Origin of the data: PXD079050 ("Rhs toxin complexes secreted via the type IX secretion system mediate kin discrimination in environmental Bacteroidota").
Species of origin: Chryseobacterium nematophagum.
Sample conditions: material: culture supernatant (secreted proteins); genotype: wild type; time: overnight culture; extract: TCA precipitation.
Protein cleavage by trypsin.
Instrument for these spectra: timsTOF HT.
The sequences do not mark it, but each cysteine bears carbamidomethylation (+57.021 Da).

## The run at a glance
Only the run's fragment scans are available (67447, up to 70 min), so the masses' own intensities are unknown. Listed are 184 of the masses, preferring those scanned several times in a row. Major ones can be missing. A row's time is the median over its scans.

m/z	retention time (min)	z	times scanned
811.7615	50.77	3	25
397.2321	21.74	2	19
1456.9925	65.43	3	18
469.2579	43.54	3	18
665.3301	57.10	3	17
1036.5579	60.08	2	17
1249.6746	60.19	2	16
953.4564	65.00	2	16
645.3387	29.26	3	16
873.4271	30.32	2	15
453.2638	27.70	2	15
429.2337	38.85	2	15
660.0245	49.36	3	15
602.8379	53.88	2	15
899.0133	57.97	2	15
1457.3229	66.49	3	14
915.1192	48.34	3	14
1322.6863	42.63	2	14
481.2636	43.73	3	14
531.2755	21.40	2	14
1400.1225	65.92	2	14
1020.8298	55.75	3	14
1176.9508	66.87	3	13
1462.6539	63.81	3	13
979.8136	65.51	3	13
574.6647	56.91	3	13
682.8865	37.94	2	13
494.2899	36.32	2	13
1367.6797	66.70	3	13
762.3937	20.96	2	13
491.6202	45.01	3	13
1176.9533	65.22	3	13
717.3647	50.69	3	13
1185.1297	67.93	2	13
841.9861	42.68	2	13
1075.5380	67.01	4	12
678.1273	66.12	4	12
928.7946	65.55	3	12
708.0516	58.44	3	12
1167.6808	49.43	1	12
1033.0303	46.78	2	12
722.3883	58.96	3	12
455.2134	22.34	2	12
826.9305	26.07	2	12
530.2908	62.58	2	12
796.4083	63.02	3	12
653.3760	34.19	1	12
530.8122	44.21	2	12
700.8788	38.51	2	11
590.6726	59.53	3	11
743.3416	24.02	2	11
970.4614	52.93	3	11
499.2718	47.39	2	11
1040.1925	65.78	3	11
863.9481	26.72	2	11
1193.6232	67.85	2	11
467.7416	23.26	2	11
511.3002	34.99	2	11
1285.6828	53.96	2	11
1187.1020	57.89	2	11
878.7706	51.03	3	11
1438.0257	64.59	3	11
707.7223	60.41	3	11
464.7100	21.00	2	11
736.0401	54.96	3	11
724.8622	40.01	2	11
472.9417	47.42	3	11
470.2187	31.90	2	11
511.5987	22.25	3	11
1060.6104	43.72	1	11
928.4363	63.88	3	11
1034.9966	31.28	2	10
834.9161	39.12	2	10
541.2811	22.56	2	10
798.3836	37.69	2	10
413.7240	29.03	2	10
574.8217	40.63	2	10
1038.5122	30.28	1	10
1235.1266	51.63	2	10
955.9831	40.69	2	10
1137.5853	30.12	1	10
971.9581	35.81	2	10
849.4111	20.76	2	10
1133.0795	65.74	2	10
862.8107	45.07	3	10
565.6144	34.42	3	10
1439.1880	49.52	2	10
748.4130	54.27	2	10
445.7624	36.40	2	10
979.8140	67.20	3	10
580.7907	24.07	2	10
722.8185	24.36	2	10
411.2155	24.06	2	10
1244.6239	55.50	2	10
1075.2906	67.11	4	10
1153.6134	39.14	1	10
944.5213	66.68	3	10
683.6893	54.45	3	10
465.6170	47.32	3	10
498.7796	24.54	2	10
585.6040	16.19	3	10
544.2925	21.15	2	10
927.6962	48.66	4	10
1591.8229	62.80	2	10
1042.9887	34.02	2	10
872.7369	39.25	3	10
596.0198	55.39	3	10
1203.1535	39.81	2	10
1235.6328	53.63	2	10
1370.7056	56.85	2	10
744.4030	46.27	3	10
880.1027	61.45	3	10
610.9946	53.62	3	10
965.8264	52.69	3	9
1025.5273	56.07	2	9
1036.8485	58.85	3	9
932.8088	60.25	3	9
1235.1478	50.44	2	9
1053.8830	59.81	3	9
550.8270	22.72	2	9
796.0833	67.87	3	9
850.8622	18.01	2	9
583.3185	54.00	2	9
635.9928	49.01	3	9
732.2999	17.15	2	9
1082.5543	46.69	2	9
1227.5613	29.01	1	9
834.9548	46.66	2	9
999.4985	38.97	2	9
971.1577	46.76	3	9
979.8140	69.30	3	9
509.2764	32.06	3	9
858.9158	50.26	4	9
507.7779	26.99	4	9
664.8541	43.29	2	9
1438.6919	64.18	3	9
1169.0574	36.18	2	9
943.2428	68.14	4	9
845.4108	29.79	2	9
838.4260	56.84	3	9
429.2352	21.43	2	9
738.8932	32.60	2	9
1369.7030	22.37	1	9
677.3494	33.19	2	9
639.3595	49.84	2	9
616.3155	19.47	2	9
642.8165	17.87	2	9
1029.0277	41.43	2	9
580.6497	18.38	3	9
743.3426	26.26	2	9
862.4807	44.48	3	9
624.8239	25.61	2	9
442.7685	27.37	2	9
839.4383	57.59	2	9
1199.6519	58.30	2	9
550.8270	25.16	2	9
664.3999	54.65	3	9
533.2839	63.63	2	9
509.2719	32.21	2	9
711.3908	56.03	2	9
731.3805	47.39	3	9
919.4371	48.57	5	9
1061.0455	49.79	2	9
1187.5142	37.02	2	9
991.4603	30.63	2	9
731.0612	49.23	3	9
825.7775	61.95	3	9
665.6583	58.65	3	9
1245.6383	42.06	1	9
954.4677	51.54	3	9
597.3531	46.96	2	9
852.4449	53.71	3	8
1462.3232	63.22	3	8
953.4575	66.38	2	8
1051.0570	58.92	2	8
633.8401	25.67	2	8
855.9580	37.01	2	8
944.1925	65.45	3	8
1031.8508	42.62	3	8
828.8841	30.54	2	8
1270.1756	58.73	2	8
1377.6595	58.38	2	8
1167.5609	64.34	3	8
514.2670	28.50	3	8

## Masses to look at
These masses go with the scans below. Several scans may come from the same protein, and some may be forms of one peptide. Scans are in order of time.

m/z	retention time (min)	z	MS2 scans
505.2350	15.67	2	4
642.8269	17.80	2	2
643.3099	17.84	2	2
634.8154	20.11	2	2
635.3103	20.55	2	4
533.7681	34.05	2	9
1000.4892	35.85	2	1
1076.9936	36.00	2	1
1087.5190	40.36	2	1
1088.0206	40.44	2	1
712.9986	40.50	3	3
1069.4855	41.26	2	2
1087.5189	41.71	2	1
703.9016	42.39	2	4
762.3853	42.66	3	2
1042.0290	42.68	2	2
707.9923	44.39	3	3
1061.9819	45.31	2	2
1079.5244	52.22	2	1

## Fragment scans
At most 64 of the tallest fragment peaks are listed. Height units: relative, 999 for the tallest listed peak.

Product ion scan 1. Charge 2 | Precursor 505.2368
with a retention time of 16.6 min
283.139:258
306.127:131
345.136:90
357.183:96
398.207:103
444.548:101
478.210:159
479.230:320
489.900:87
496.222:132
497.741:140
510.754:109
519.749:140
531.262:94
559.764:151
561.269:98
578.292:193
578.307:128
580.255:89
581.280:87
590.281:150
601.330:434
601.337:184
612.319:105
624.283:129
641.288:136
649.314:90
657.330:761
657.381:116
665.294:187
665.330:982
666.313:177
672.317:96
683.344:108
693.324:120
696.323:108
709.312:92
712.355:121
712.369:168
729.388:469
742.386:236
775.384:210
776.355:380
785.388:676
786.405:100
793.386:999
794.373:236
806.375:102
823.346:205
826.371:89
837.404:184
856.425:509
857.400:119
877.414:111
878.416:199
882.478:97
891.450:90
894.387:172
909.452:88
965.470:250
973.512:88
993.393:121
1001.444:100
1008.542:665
Candidates, best first:
* SEQSVM[+15.9949]GQK, probability 99%
Protein: Outer membrane lipoprotein carrier protein LolA (D1632_06185, A0A3M7LCP9)
Marked peaks: 793.39 -> y7, 665.33 -> y6, 729.39 -> y7-CH4SO, 601.33 -> y6-CH4SO, 776.36 -> y7-NH3, 479.23 -> y4, 775.38 -> y7-H2O, 578.29 -> y5, 496.22 -> precursor-H2O²⁺, 561.27 -> y5-NH3, 345.14 -> b3

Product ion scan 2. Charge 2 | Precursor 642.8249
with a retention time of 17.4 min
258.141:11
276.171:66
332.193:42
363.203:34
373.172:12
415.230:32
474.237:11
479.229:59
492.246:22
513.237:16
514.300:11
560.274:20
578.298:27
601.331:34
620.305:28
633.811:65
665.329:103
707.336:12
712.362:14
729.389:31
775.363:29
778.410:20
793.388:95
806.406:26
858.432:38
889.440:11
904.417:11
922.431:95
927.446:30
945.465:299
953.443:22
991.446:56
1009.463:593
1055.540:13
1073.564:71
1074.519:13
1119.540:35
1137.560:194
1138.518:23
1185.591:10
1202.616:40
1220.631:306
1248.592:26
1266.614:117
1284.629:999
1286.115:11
Compared with scan 1, the neutral mass is about 275.18 Da heavier. Recurring here: scan 1's y4, y5, y6 and y7. Shifted by that mass: that scan's b3 to 620.31 (b5 here).
Candidates, best first:
* FKSEQSVM[+15.9949]GQK, probability 90%
Protein: Outer membrane lipoprotein carrier protein LolA (D1632_06185, A0A3M7LCP9)
Marked peaks: 1284.63 -> precursor, 1009.46 -> y9, 945.47 -> y9-CH4SO, 1137.56 -> y10, 665.33 -> y6, 793.39 -> y7, 922.43 -> y8, 1073.56 -> y10-CH4SO, 276.17 -> b2, 633.81 -> precursor-H2O²⁺, 479.23 -> y4, 991.45 -> y9-H2O, 332.19 -> y3, 858.43 -> y8-CH4SO, 1119.54 -> y10-H2O, 601.33 -> y6-CH4SO, 363.20 -> b3, 415.23 -> y4-CH4SO, 729.39 -> y7-CH4SO, 620.31 -> b5, 578.30 -> y5, 806.41 -> b7, 1138.52 -> b10, 492.25 -> b4, 953.44 -> b8, 778.41 -> a7, 560.27 -> y10-H2O²⁺, 1074.52 -> b10-CH4SO, 707.34 -> b6, 514.30 -> y5-CH4SO, 904.42 -> y8-H2O, 889.44 -> b8-CH4SO, 474.24 -> b4-H2O

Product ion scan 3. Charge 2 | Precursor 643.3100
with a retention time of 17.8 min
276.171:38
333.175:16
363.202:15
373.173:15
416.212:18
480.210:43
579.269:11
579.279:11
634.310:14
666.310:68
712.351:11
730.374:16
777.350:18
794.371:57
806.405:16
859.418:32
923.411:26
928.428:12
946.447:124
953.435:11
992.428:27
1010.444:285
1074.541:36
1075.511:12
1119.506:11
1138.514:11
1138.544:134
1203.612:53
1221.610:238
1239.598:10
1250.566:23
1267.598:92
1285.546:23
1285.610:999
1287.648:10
Compared with scan 2, this peptide measures about 0.97 Da heavier. Recurring here: scan 2's b2, b3, b7 and b8. Shifted by that mass: scan 2's y4 to 480.21, y5 to 579.28, y6 to 666.31, y7 to 794.37, y8 to 923.41.
Candidates, best first:
* FKSEQSVM[+15.9949]GQ[+0.9840]K, probability 98%
Protein: Outer membrane lipoprotein carrier protein LolA (D1632_06185, A0A3M7LCP9)
Marked peaks: 1285.61 -> precursor, 1010.44 -> b9, 1138.54 -> y10, 946.45 -> y9-CH4SO, 666.31 -> y6, 794.37 -> y7, 480.21 -> y4, 276.17 -> b2, 1074.54 -> y10-CH4SO, 859.42 -> y8-CH4SO, 992.43 -> y9-H2O, 923.41 -> y8, 416.21 -> y4-CH4SO, 777.35 -> y7-NH3, 333.18 -> y3, 730.37 -> y7-CH4SO, 806.41 -> b7, 363.20 -> b3, 634.31 -> precursor-H2O²⁺, 953.44 -> b8, 579.28 -> y5

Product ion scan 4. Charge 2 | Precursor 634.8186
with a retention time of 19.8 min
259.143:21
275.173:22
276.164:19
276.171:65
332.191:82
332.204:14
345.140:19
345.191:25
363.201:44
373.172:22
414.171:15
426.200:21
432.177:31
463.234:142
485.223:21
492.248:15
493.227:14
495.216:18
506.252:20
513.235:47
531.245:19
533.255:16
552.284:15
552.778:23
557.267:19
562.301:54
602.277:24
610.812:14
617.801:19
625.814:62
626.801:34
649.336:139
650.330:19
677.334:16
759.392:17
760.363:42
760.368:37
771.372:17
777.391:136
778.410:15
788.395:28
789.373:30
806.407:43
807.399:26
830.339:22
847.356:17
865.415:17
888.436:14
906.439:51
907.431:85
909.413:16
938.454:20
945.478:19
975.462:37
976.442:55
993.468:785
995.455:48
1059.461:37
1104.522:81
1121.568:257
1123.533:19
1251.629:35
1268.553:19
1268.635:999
Against scan 2, this peptide measures about 16.01 Da lighter. The peaks in common include scan 2's b2, b3, b4, b7 and y3. Shifted by that mass: scan 2's y7 to 777.39, y8 to 906.44, y9 to 993.47, y10 to 1121.57.
Candidates, best first:
* FKSEQSVMGQK, probability 99%
Protein: Outer membrane lipoprotein carrier protein LolA (D1632_06185, A0A3M7LCP9)
Marked peaks: 1268.64 -> precursor, 993.47 -> y9, 1121.57 -> y10, 463.23 -> y4, 649.34 -> y6, 777.39 -> y7, 332.19 -> y3, 1104.52 -> b10-H2O, 276.17 -> b2, 625.81 -> precursor-H2O²⁺, 976.44 -> b9-H2O, 562.30 -> y5, 906.44 -> y8, 363.20 -> b3, 806.41 -> b7, 760.37 -> y7-NH3, 975.46 -> y9-H2O, 789.37 -> b7-NH3, 788.40 -> b7-H2O, 345.19 -> b3-H2O, 552.78 -> y10-NH3²⁺, 275.17 -> y2, 259.14 -> b2-NH3, 345.14 -> internal-SEQ, 759.39 -> y7-H2O, 552.28 -> y10-H2O²⁺, 492.25 -> b4, 778.41 -> a7, 888.44 -> y8-H2O

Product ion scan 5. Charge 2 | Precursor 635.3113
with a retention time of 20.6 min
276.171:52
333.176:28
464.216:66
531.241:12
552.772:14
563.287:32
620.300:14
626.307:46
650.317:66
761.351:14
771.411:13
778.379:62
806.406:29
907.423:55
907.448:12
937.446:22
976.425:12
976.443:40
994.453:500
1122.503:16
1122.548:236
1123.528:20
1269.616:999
Against scan 4, this peptide measures about 0.99 Da heavier. Shared peaks include that scan's b2 and b7. Shifted by that mass: that scan's y3 to 333.18, y4 to 464.22, y5 to 563.29, y6 to 650.32, y7 to 778.38.
Candidates, best first:
* FKSEQSVMGQ[+0.9840]K, probability 98%
Protein: Outer membrane lipoprotein carrier protein LolA (D1632_06185, A0A3M7LCP9)
Marked peaks: 1269.62 -> precursor, 994.45 -> b9, 1122.55 -> y10, 464.22 -> y4, 650.32 -> y6, 778.38 -> y7, 907.42 -> y8, 276.17 -> b2, 626.31 -> precursor-H2O²⁺, 976.44 -> b9-H2O, 563.29 -> y5, 806.41 -> b7, 333.18 -> y3, 937.45 -> b8, 1123.53 -> b10, 761.35 -> y7-NH3, 620.30 -> b5, 552.77 -> y10-H2O²⁺

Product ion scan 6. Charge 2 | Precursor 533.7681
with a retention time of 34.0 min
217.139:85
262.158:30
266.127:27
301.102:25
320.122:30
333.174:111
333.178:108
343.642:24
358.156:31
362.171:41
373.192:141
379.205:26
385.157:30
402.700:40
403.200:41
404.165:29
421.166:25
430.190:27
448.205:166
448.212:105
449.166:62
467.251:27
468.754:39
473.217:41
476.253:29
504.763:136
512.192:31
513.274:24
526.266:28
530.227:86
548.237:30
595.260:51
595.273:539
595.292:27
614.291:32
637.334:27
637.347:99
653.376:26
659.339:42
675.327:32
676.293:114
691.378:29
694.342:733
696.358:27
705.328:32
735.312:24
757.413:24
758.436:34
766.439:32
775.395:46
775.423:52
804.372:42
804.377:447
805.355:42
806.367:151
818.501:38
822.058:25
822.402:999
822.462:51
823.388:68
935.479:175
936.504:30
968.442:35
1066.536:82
Candidates, best first:
* MIQVFDGEK, probability 99%
Protein: Outer membrane lipoprotein carrier protein LolA (D1632_06185, A0A3M7LCP9)
Marked peaks: 822.40 -> y7, 694.34 -> y6, 595.27 -> y5, 935.48 -> y8, 448.21 -> y4, 373.19 -> b3, 333.18 -> y3, 217.14 -> a2, 449.17 -> internal-FDGE, 362.17 -> internal-VFD, 403.20 -> y7-H2O²⁺ iso1, 402.70 -> y7-H2O²⁺, 320.12 -> internal-FDG, 430.19 -> y4-H2O

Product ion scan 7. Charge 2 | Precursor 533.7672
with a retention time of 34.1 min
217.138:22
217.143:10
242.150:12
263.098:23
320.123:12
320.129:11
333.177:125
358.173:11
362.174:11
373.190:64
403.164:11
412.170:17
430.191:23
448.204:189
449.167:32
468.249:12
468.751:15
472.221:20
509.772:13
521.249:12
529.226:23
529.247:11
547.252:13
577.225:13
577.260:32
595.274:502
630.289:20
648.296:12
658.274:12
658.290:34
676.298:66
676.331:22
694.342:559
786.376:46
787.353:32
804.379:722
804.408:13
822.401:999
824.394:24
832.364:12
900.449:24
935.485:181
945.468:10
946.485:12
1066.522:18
Same precursor as scan 6 and at about the same time. Recurring here: that scan's b3, y3, y4, y5, y6, y7 and y8.
Candidates, best first:
* MIQVFDGEK, probability 99%
Protein: Outer membrane lipoprotein carrier protein LolA (D1632_06185, A0A3M7LCP9)
Marked peaks: 822.40 -> y7, 694.34 -> y6, 595.27 -> y5, 448.20 -> y4, 935.49 -> y8, 333.18 -> y3, 373.19 -> b3, 449.17 -> internal-FDGE, 577.26 -> y5-H2O, 430.19 -> y4-H2O, 676.33 -> y6-H2O, 217.14 -> a2, 1066.52 -> precursor, 242.15 -> internal-IQ, 468.25 -> y8²⁺, 320.12 -> internal-FDG, 362.17 -> internal-VFD

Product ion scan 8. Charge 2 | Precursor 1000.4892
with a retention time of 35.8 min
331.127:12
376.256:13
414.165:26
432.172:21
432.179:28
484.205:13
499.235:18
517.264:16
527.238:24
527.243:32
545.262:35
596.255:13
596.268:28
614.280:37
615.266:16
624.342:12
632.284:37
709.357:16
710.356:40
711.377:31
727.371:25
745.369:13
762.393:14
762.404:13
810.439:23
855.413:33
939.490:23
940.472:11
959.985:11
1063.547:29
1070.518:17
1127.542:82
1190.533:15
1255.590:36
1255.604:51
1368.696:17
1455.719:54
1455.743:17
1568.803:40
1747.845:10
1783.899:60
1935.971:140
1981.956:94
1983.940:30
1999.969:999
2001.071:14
Candidates, best first:
* TDNTLSLQGMEVSM[+15.9949]TTKK, probability 99%
Protein: Outer membrane lipoprotein carrier protein LolA (D1632_06185, A0A3M7LCP9)
Marked peaks: 1999.97 -> precursor, 1127.54 -> y10, 1783.90 -> y16, 1455.72 -> y13, 1255.60 -> y11, 1568.80 -> y14, 614.28 -> b6-H2O, 632.28 -> b6, 545.26 -> b5, 855.41 -> b8-H2O, 527.24 -> b5-H2O, 711.38 -> y6, 1063.55 -> y10-CH4SO, 414.17 -> b4-H2O, 727.37 -> b7-H2O, 810.44 -> y7, 939.49 -> y8, 432.17 -> b4, 1368.70 -> y12, 1070.52 -> y9, 517.26 -> a5, 615.27 -> b6-NH3, 1190.53 -> b11, 376.26 -> y3, 745.37 -> b7, 624.34 -> y5, 331.13 -> b3

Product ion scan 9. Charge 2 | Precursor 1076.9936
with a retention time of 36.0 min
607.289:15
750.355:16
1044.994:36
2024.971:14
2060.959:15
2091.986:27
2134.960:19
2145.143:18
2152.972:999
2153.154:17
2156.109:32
Candidates, best first:
* M[+15.9949]IQVFDGEKGYFDQM[+15.9949]GQK, probability 60%
Protein: Outer membrane lipoprotein carrier protein LolA (D1632_06185, A0A3M7LCP9), if the peptide is right
Marked peaks: 2152.97 -> precursor, 1044.99 -> precursor-CH4SO²⁺, 750.36 -> b6, 607.29 -> y5

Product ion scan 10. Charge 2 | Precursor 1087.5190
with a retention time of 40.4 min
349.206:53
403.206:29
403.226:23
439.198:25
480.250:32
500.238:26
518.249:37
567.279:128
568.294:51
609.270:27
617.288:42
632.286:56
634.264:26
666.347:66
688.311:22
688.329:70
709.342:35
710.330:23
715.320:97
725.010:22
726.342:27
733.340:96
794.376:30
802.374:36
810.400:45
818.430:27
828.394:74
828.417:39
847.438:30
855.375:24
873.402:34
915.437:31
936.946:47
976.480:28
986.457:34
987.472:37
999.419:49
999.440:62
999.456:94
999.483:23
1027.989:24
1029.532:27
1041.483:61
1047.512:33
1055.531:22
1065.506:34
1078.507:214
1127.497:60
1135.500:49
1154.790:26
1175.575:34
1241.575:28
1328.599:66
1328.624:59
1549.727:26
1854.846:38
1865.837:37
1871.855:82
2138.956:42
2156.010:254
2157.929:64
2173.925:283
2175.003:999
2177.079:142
Candidates, best first:
* TTVTDNTLSLQ[+0.9840]GM[+15.9949]EVSMTTK, probability 30%
Protein: Outer membrane lipoprotein carrier protein LolA (D1632_06185, A0A3M7LCP9), if the peptide is right
Marked peaks: 1078.51 -> precursor-H2O²⁺, 567.28 -> y5, 715.32 -> b7-H2O, 733.34 -> b7, 999.46 -> y9, 1328.60 -> y12, 666.35 -> y6, 632.29 -> b6, 349.21 -> y3, 936.95 -> y17²⁺, 828.42 -> b8-H2O, 1854.85 -> y17-H2O, 518.25 -> b5, 986.46 -> y18²⁺, 1175.58 -> b11, 480.25 -> y4, 915.44 -> b9-H2O, 1241.58 -> y11, 500.24 -> b5-H2O, 1027.99 -> y19-H2O²⁺, 403.23 -> b4

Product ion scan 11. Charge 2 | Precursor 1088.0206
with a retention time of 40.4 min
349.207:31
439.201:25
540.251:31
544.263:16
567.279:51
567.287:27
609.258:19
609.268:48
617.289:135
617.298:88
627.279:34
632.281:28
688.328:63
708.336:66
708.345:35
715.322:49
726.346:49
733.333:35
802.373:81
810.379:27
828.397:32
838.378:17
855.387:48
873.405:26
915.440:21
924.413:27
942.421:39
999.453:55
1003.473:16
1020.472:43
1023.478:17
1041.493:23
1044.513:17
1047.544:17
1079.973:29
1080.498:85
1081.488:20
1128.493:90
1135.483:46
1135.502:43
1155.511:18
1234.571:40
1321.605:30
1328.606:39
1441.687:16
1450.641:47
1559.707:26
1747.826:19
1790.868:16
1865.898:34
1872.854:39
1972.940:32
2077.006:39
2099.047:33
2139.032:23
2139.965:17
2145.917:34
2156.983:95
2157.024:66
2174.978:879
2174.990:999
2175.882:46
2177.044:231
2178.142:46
Candidates, best first:
* TTVTDNTLSLQ[+0.9840]GM[+15.9949]EVSMTTK via the M+1 peak, probability 80%
Protein: Outer membrane lipoprotein carrier protein LolA (D1632_06185, A0A3M7LCP9), if the peptide is right
Marked peaks: 1128.49 -> y10, 999.45 -> y9, 567.28 -> y5, 715.32 -> b7-H2O, 942.42 -> y8, 1328.61 -> y12, 1872.85 -> y17, 733.33 -> b7, 828.40 -> b8-H2O, 349.21 -> y3, 632.28 -> b6, 924.41 -> y8-H2O, 915.44 -> b9-H2O, 1441.69 -> y13

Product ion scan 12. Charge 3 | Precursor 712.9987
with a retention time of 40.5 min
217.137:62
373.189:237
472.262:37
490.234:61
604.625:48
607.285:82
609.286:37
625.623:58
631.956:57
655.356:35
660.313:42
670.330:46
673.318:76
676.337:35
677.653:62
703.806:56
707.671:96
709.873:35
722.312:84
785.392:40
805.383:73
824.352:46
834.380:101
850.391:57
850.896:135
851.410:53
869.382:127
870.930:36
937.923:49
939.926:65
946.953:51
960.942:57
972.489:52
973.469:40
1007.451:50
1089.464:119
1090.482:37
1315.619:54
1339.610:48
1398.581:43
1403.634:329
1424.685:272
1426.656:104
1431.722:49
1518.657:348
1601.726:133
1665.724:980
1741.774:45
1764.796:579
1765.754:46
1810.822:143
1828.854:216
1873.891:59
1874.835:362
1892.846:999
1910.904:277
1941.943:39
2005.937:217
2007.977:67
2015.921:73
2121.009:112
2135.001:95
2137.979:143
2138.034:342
Compared with scan 6, the neutral mass is about 1070.45 Da heavier. Recurring here: scan 6's b3. Shifted by that mass: scan 6's y3 to 1403.63 (y12 here), y4 to 1518.66 (y13 here), y5 to 1665.72 (y14 here), y6 to 1764.80 (y15 here), y7 to 1892.85 (y16 here).
Candidates, best first:
* MIQVFDGEKGYFDQM[+15.9949]GQK, probability 99%
Protein: Outer membrane lipoprotein carrier protein LolA (D1632_06185, A0A3M7LCP9)
Marked peaks: 1892.85 -> y16, 1665.72 -> y14, 1764.80 -> y15, 1874.84 -> y16-H2O, 1518.66 -> y13, 1403.63 -> y12, 373.19 -> b3, 2005.94 -> y17, 1828.85 -> y16-CH4SO, 1601.73 -> y14-CH4SO, 869.38 -> y7, 1089.46 -> y9, 722.31 -> y6, 607.29 -> y5, 805.38 -> y7-CH4SO, 217.14 -> a2, 937.92 -> y16-H2O²⁺, 824.35 -> y14-H2O²⁺, 1941.94 -> y17-CH4SO, 472.26 -> b4, 609.29 -> y10²⁺

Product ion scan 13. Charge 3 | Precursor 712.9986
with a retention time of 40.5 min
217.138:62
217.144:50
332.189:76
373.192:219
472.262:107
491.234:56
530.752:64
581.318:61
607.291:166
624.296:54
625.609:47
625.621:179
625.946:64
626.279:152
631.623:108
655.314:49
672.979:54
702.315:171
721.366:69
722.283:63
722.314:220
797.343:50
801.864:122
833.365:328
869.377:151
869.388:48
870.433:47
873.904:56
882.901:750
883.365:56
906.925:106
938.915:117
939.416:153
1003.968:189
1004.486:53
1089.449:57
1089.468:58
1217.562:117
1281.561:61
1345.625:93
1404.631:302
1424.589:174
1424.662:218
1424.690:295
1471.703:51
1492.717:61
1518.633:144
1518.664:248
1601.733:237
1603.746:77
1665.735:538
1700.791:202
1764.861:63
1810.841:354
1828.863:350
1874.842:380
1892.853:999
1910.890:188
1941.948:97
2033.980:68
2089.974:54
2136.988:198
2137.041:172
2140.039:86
The same precursor as scan 12 and at about the same time. Shared peaks include scan 12's b4, y5, y6, y7, y9, y13, y14 and y16.
Candidates, best first:
* MIQVFDGEKGYFDQM[+15.9949]GQK, probability 99%
Protein: Outer membrane lipoprotein carrier protein LolA (D1632_06185, A0A3M7LCP9)
Marked peaks: 1892.85 -> y16, 882.90 -> y15²⁺, 1665.74 -> y14, 1874.84 -> y16-H2O, 1828.86 -> y16-CH4SO, 833.37 -> y14²⁺, 1518.66 -> y13, 1601.73 -> y14-CH4SO, 722.31 -> y6, 373.19 -> b3, 1700.79 -> y15-CH4SO, 2136.99 -> precursor, 702.32 -> y12²⁺, 607.29 -> y5, 626.28 -> b11-NH3²⁺, 869.38 -> y7, 1217.56 -> y10, 631.62 -> y16³⁺, 472.26 -> b4, 1941.95 -> y17-CH4SO, 332.19 -> y3, 217.14 -> a2, 1089.47 -> y9, 873.90 -> y15-H2O²⁺

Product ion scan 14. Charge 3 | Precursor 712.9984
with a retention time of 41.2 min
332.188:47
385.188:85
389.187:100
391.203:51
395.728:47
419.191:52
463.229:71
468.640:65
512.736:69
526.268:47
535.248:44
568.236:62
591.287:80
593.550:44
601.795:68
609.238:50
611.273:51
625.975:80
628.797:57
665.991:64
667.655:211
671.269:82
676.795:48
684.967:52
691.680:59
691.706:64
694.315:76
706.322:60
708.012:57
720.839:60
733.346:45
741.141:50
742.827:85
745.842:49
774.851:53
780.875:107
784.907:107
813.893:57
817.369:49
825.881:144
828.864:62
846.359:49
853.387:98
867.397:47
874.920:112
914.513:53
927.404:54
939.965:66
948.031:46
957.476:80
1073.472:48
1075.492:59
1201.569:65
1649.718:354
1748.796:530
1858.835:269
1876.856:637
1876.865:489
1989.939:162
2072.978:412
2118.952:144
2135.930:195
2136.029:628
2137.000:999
Candidates, best first:
* M[+15.9949]IQVFDGEKGYFDQMGQK, probability 99%
Protein: Outer membrane lipoprotein carrier protein LolA (D1632_06185, A0A3M7LCP9)
Marked peaks: 1876.86 -> y16, 1748.80 -> y15, 1649.72 -> y14, 1858.84 -> y16-H2O, 1989.94 -> y17, 389.19 -> b3, 853.39 -> y7, 742.83 -> y13-H2O²⁺, 591.29 -> y5, 694.32 -> y12²⁺, 463.23 -> y4, 1201.57 -> y10, 828.86 -> b14-H2O²⁺, 706.32 -> y6, 419.19 -> internal-VFDG, 1073.47 -> y9, 332.19 -> y3

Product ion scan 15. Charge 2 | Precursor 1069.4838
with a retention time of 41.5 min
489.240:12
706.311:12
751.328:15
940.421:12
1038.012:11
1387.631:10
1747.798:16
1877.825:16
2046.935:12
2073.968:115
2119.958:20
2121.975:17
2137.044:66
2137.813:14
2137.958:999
Candidates, best first:
* M[+15.9949]IQ[+0.9840]VFDGEKGYFDQMGQK, probability 60%
Protein: Outer membrane lipoprotein carrier protein LolA (D1632_06185, A0A3M7LCP9), if the peptide is right
Marked peaks: 1877.83 -> y16, 751.33 -> b6, 489.24 -> b4, 706.31 -> y6, 1387.63 -> y12

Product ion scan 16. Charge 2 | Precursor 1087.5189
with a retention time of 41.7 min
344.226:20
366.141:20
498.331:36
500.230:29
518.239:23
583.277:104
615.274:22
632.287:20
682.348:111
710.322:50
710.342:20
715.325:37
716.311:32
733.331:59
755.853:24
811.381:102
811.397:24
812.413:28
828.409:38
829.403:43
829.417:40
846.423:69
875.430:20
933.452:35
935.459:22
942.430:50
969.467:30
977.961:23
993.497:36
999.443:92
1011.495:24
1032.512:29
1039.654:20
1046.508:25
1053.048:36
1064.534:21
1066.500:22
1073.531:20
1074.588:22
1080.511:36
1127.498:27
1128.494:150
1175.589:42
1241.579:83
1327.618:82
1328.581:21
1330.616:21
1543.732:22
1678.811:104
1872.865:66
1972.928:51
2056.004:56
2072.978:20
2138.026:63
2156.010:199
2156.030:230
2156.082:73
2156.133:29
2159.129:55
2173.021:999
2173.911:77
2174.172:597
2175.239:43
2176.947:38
Candidates, best first:
* TTVTDNTLSLQ[+0.9840]GMEVSM[+15.9949]TTK, probability 99%
Protein: Outer membrane lipoprotein carrier protein LolA (D1632_06185, A0A3M7LCP9)
Marked peaks: 1128.49 -> y10, 682.35 -> y6, 583.28 -> y5, 1678.81 -> b16, 811.38 -> y7, 999.44 -> y9, 1241.58 -> y11, 846.42 -> b8, 1872.87 -> y17, 733.33 -> b7, 942.43 -> y8, 829.40 -> b8-NH3, 1175.59 -> b11, 829.42 -> b8-H2O iso1, 828.41 -> b8-H2O, 715.33 -> b7-H2O, 933.45 -> b9, 716.31 -> b7-NH3, 500.23 -> b5-H2O, 977.96 -> y18-NH3²⁺, 518.24 -> b5, 615.27 -> b6-NH3, 632.29 -> b6, 2072.98 -> y19

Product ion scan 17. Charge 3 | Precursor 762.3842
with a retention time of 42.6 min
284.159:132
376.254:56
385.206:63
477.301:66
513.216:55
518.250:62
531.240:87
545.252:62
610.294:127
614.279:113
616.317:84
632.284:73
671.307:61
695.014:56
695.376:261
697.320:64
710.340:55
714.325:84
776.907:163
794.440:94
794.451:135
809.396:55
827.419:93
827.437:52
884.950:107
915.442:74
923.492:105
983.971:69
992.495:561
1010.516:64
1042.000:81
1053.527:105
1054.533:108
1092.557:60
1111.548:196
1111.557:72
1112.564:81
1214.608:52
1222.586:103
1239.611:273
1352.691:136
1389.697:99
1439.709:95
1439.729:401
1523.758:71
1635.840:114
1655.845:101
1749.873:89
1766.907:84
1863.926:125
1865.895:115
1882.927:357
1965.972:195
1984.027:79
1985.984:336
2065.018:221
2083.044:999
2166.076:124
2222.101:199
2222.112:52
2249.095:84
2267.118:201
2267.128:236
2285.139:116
Compared with scan 16, the neutral mass is about 111.11 Da heavier. Shared peaks include that scan's b5 and b6. Shifted by that mass: scan 16's y10 to 1239.61 (y11 here), y11 to 1352.69 (y12 here).
Candidates, best first:
* TTVTDNTLSLQGMEVSMTTKK, probability 99%
Protein: Outer membrane lipoprotein carrier protein LolA (D1632_06185, A0A3M7LCP9)
Marked peaks: 2083.04 -> y19, 992.50 -> y18²⁺, 1439.73 -> y13, 1882.93 -> y17, 1239.61 -> y11, 695.38 -> y6, 2065.02 -> y19-H2O, 1111.55 -> y10, 1965.97 -> y18-H2O, 776.91 -> y14²⁺, 1352.69 -> y12, 284.16 -> b3-H2O, 2166.08 -> y20-H2O, 2285.14 -> precursor, 1865.90 -> y17-NH3, 1635.84 -> y15-H2O, 614.28 -> b6-H2O, 1054.53 -> y9, 923.49 -> y8, 1222.59 -> y11-NH3, 794.44 -> y7, 1749.87 -> y16-H2O, 915.44 -> b9-H2O, 632.28 -> b6, 983.97 -> y18-NH3²⁺, 477.30 -> y4, 385.21 -> b4-H2O, 518.25 -> b5, 1092.56 -> y20²⁺, 695.01 -> y19³⁺, 376.25 -> y3, 1214.61 -> b12-NH3, 827.44 -> y15²⁺

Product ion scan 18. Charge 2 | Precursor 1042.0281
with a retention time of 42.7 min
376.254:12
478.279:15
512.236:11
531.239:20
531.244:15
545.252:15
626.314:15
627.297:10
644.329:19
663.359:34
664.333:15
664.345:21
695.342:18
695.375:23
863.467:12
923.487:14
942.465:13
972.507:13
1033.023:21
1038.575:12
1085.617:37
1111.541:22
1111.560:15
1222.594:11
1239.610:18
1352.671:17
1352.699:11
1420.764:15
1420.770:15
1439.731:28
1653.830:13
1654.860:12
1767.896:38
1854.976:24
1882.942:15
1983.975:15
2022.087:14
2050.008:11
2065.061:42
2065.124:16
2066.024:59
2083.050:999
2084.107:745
Relative to scan 17, this peptide measures about 202.09 Da lighter. Recurring here: scan 17's y3, y6, y8, y10, y11, y12, y13 and y17.
Candidates, best first:
* VTDNTLSLQGMEVSMTTKK, probability 90%
Protein: Outer membrane lipoprotein carrier protein LolA (D1632_06185, A0A3M7LCP9)
Marked peaks: 2083.05 -> precursor, 1767.90 -> y16, 1439.73 -> y13, 695.38 -> y6, 1111.54 -> y10, 1033.02 -> precursor-H2O²⁺, 531.24 -> b5, 644.33 -> b6, 1239.61 -> y11, 1983.98 -> y18, 1882.94 -> y17, 626.31 -> b6-H2O, 923.49 -> y8, 972.51 -> b9, 1653.83 -> y15, 376.25 -> y3, 1352.70 -> y12, 1222.59 -> y11-NH3, 627.30 -> b6-NH3

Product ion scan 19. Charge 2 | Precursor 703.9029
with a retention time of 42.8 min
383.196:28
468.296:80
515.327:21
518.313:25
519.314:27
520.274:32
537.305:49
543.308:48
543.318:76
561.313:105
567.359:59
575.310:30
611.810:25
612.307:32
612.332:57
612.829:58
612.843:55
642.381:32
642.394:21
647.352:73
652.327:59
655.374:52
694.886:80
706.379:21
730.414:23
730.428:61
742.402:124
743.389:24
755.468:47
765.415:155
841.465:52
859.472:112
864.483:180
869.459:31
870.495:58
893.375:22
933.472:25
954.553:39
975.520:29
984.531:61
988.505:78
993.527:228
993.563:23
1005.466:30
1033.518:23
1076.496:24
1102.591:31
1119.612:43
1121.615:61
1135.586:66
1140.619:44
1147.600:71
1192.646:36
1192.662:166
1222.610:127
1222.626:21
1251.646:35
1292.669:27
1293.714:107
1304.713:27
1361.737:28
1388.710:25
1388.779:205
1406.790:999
Candidates, best first:
* LTAKEVIDNYLK, probability 50%
* LTAKEVIDNYIK, probability 50%
The I/L forms fit the peaks equally well.
Protein: Outer membrane lipoprotein carrier protein LolA (D1632_06185, A0A3M7LCP9)
Marked peaks (top candidate): 1406.79 -> precursor, 993.53 -> y8, 864.48 -> y7, 1192.66 -> y10, 765.42 -> y6, 1293.71 -> y11, 561.31 -> y9²⁺, 694.89 -> precursor-H2O²⁺, 543.32 -> b5, 647.35 -> y11²⁺, 1147.60 -> b10, 984.53 -> b9, 1121.62 -> y9, 652.33 -> y5, 870.50 -> b8, 537.31 -> y4, 755.47 -> b7, 1119.61 -> a10, 642.38 -> b6, 520.27 -> y4-NH3, 975.52 -> y8-H2O
Probable co-eluting peptide: AISFEEYVHIAK, 2+, precursor 703.87. Ions: 468.30 -> y4, 567.36 -> y5, 730.43 -> y6, 859.47 -> y7, 988.51 -> y8, 1135.59 -> y9, 1222.61 -> y10

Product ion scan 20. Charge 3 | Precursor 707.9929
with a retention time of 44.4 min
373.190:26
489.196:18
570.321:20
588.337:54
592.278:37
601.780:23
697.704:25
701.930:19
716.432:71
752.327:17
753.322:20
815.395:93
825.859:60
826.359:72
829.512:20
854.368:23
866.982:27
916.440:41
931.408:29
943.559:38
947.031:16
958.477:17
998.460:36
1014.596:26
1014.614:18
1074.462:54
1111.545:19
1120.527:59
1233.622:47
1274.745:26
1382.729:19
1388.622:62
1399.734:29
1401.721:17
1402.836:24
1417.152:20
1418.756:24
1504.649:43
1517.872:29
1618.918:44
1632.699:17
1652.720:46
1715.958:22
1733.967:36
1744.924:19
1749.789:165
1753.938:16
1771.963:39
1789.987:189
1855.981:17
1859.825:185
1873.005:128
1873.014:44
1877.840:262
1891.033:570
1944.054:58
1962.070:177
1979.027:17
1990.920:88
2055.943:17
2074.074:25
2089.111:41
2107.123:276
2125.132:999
Against scan 13, the neutral mass is about 15.02 Da lighter. Shared peaks include scan 13's b3. Shifted by that mass, divided by the ion's charge: scan 13's y5 to 592.28, y7 to 854.37, y9 to 1074.46, y14²⁺ to 825.86, y16 to 1877.84.
Candidates, best first:
* MIQVFDGEKGYFDQ[+0.9840]MGQK, probability 50%
* MIQVFDGEKGYFDQMGQ[+0.9840]K, probability 45%
The fragments leave the site open.
Protein: Outer membrane lipoprotein carrier protein LolA (D1632_06185, A0A3M7LCP9)
Marked peaks (top candidate): 1877.84 -> y16, 1859.83 -> y16-H2O, 1749.79 -> y15, 1990.92 -> y17, 826.36 -> y14²⁺ iso1, 1388.62 -> y12, 825.86 -> y14²⁺, 1074.46 -> y9, 592.28 -> y5, 373.19 -> b3, 601.78 -> y10²⁺, 854.37 -> y7, 752.33 -> y13²⁺, 1632.70 -> y14-H2O

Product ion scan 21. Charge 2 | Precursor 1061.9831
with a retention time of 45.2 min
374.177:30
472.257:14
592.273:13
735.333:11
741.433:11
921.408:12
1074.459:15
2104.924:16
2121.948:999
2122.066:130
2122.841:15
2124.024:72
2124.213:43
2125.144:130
Candidates, best first:
* MIQ[+0.9840]VFDGEKGYFDQ[+0.9840]MGQK, probability 45%
* MIQ[+0.9840]VFDGEKGYFDQMGQ[+0.9840]K, probability 40%
The fragments leave the site open.
Protein: Outer membrane lipoprotein carrier protein LolA (D1632_06185, A0A3M7LCP9)
Marked peaks (top candidate): 374.18 -> b3, 1074.46 -> y9, 592.27 -> y5, 921.41 -> b8, 735.33 -> b6

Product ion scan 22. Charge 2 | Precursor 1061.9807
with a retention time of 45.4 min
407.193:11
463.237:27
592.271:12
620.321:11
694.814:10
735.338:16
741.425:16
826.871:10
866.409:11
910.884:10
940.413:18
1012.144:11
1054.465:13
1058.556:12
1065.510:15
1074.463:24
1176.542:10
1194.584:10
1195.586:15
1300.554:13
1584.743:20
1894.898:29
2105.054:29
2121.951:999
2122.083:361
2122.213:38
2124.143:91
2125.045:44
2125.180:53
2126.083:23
Candidates, best first:
* MIQ[+0.9840]VFDGEKGYFDQ[+0.9840]MGQK, probability 75%
Protein: Outer membrane lipoprotein carrier protein LolA (D1632_06185, A0A3M7LCP9), if the peptide is right
Marked peaks: 463.24 -> y4, 1074.46 -> y9, 735.34 -> b6, 592.27 -> y5, 620.32 -> b5, 866.41 -> y15-H2O²⁺, 694.81 -> y12²⁺

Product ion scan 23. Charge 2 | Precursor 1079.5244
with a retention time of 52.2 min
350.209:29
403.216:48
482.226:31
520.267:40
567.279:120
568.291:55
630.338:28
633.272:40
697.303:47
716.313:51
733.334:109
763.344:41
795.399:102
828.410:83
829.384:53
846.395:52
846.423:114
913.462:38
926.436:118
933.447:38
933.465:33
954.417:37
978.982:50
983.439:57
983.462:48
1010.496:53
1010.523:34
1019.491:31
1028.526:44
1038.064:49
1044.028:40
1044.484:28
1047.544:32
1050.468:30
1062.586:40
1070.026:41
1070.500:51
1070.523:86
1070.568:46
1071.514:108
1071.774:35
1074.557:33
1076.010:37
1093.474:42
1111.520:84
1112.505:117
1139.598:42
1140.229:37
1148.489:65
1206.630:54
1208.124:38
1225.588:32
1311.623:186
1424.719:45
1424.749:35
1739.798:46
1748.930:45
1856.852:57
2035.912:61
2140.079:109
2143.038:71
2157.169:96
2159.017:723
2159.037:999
Candidates, best first:
* TTVTDNTLSLQGMEVSMTTK via the M+1 peak, probability 90%
Protein: Outer membrane lipoprotein carrier protein LolA (D1632_06185, A0A3M7LCP9)
Marked peaks: 1311.62 -> y12, 567.28 -> y5, 926.44 -> y8, 846.42 -> b8, 733.33 -> b7, 795.40 -> y7, 1070.52 -> precursor-H2O²⁺ iso1, 1111.52 -> y10, 828.41 -> b8-H2O, 829.38 -> b8-NH3, 716.31 -> b7-NH3, 1070.50 -> precursor-NH3²⁺, 403.22 -> b4, 983.46 -> y9, 1424.72 -> y13, 1028.53 -> b10-H2O, 1070.03 -> precursor-H2O²⁺, 933.45 -> b9, 1019.49 -> y19-H2O²⁺

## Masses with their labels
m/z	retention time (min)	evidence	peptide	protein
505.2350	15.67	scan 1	SEQSVM[+15.9949]GQK	Outer membrane lipoprotein carrier protein LolA (A0A3M7LCP9)
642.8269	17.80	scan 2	FKSEQSVM[+15.9949]GQK	Outer membrane lipoprotein carrier protein LolA (A0A3M7LCP9)
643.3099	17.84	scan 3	FKSEQSVM[+15.9949]GQ[+0.9840]K	Outer membrane lipoprotein carrier protein LolA (A0A3M7LCP9)
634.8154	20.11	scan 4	FKSEQSVMGQK	Outer membrane lipoprotein carrier protein LolA (A0A3M7LCP9)
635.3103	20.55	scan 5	FKSEQSVMGQ[+0.9840]K	Outer membrane lipoprotein carrier protein LolA (A0A3M7LCP9)
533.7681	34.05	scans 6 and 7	MIQVFDGEK	Outer membrane lipoprotein carrier protein LolA (A0A3M7LCP9)
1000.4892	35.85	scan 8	TDNTLSLQGMEVSM[+15.9949]TTKK	Outer membrane lipoprotein carrier protein LolA (A0A3M7LCP9)
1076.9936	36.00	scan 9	M[+15.9949]IQVFDGEKGYFDQM[+15.9949]GQK (uncertain)	Outer membrane lipoprotein carrier protein LolA (A0A3M7LCP9), if the peptide is right
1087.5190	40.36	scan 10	TTVTDNTLSLQ[+0.9840]GM[+15.9949]EVSMTTK (only a guess)	Outer membrane lipoprotein carrier protein LolA (A0A3M7LCP9), if the peptide is right
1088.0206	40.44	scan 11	TTVTDNTLSLQ[+0.9840]GM[+15.9949]EVSMTTK via the M+1 peak (uncertain)	Outer membrane lipoprotein carrier protein LolA (A0A3M7LCP9), if the peptide is right
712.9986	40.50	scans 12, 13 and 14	M[+15.9949]IQVFDGEKGYFDQMGQK	Outer membrane lipoprotein carrier protein LolA (A0A3M7LCP9)
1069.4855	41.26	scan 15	M[+15.9949]IQ[+0.9840]VFDGEKGYFDQMGQK (uncertain)	Outer membrane lipoprotein carrier protein LolA (A0A3M7LCP9), if the peptide is right
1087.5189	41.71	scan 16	TTVTDNTLSLQ[+0.9840]GMEVSM[+15.9949]TTK	Outer membrane lipoprotein carrier protein LolA (A0A3M7LCP9)
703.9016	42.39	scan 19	LTAKEVIDNYLK (I or L uncertain)	Outer membrane lipoprotein carrier protein LolA (A0A3M7LCP9)
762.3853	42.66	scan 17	TTVTDNTLSLQGMEVSMTTKK	Outer membrane lipoprotein carrier protein LolA (A0A3M7LCP9)
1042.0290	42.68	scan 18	VTDNTLSLQGMEVSMTTKK	Outer membrane lipoprotein carrier protein LolA (A0A3M7LCP9)
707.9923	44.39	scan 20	MIQVFDGEKGYFDQ[+0.9840]MGQK (site uncertain)	Outer membrane lipoprotein carrier protein LolA (A0A3M7LCP9)
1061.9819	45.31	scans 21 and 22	MIQ[+0.9840]VFDGEKGYFDQ[+0.9840]MGQK (uncertain)	Outer membrane lipoprotein carrier protein LolA (A0A3M7LCP9), if the peptide is right
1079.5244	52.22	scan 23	TTVTDNTLSLQGMEVSMTTK via the M+1 peak	Outer membrane lipoprotein carrier protein LolA (A0A3M7LCP9)

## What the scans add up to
- Scans 1, 2, 3, 4, 5, 6, 7, 8, 12, 13, 14, 16, 17, 18, 19, 20, 21 and 23: 9 peptides of Outer membrane lipoprotein carrier protein LolA (D1632_06185, A0A3M7LCP9). These scans cover residues 36-47, 60-80 and 85-113 of its 227 residues. Scans 9, 10, 11, 15 and 22 may belong here too.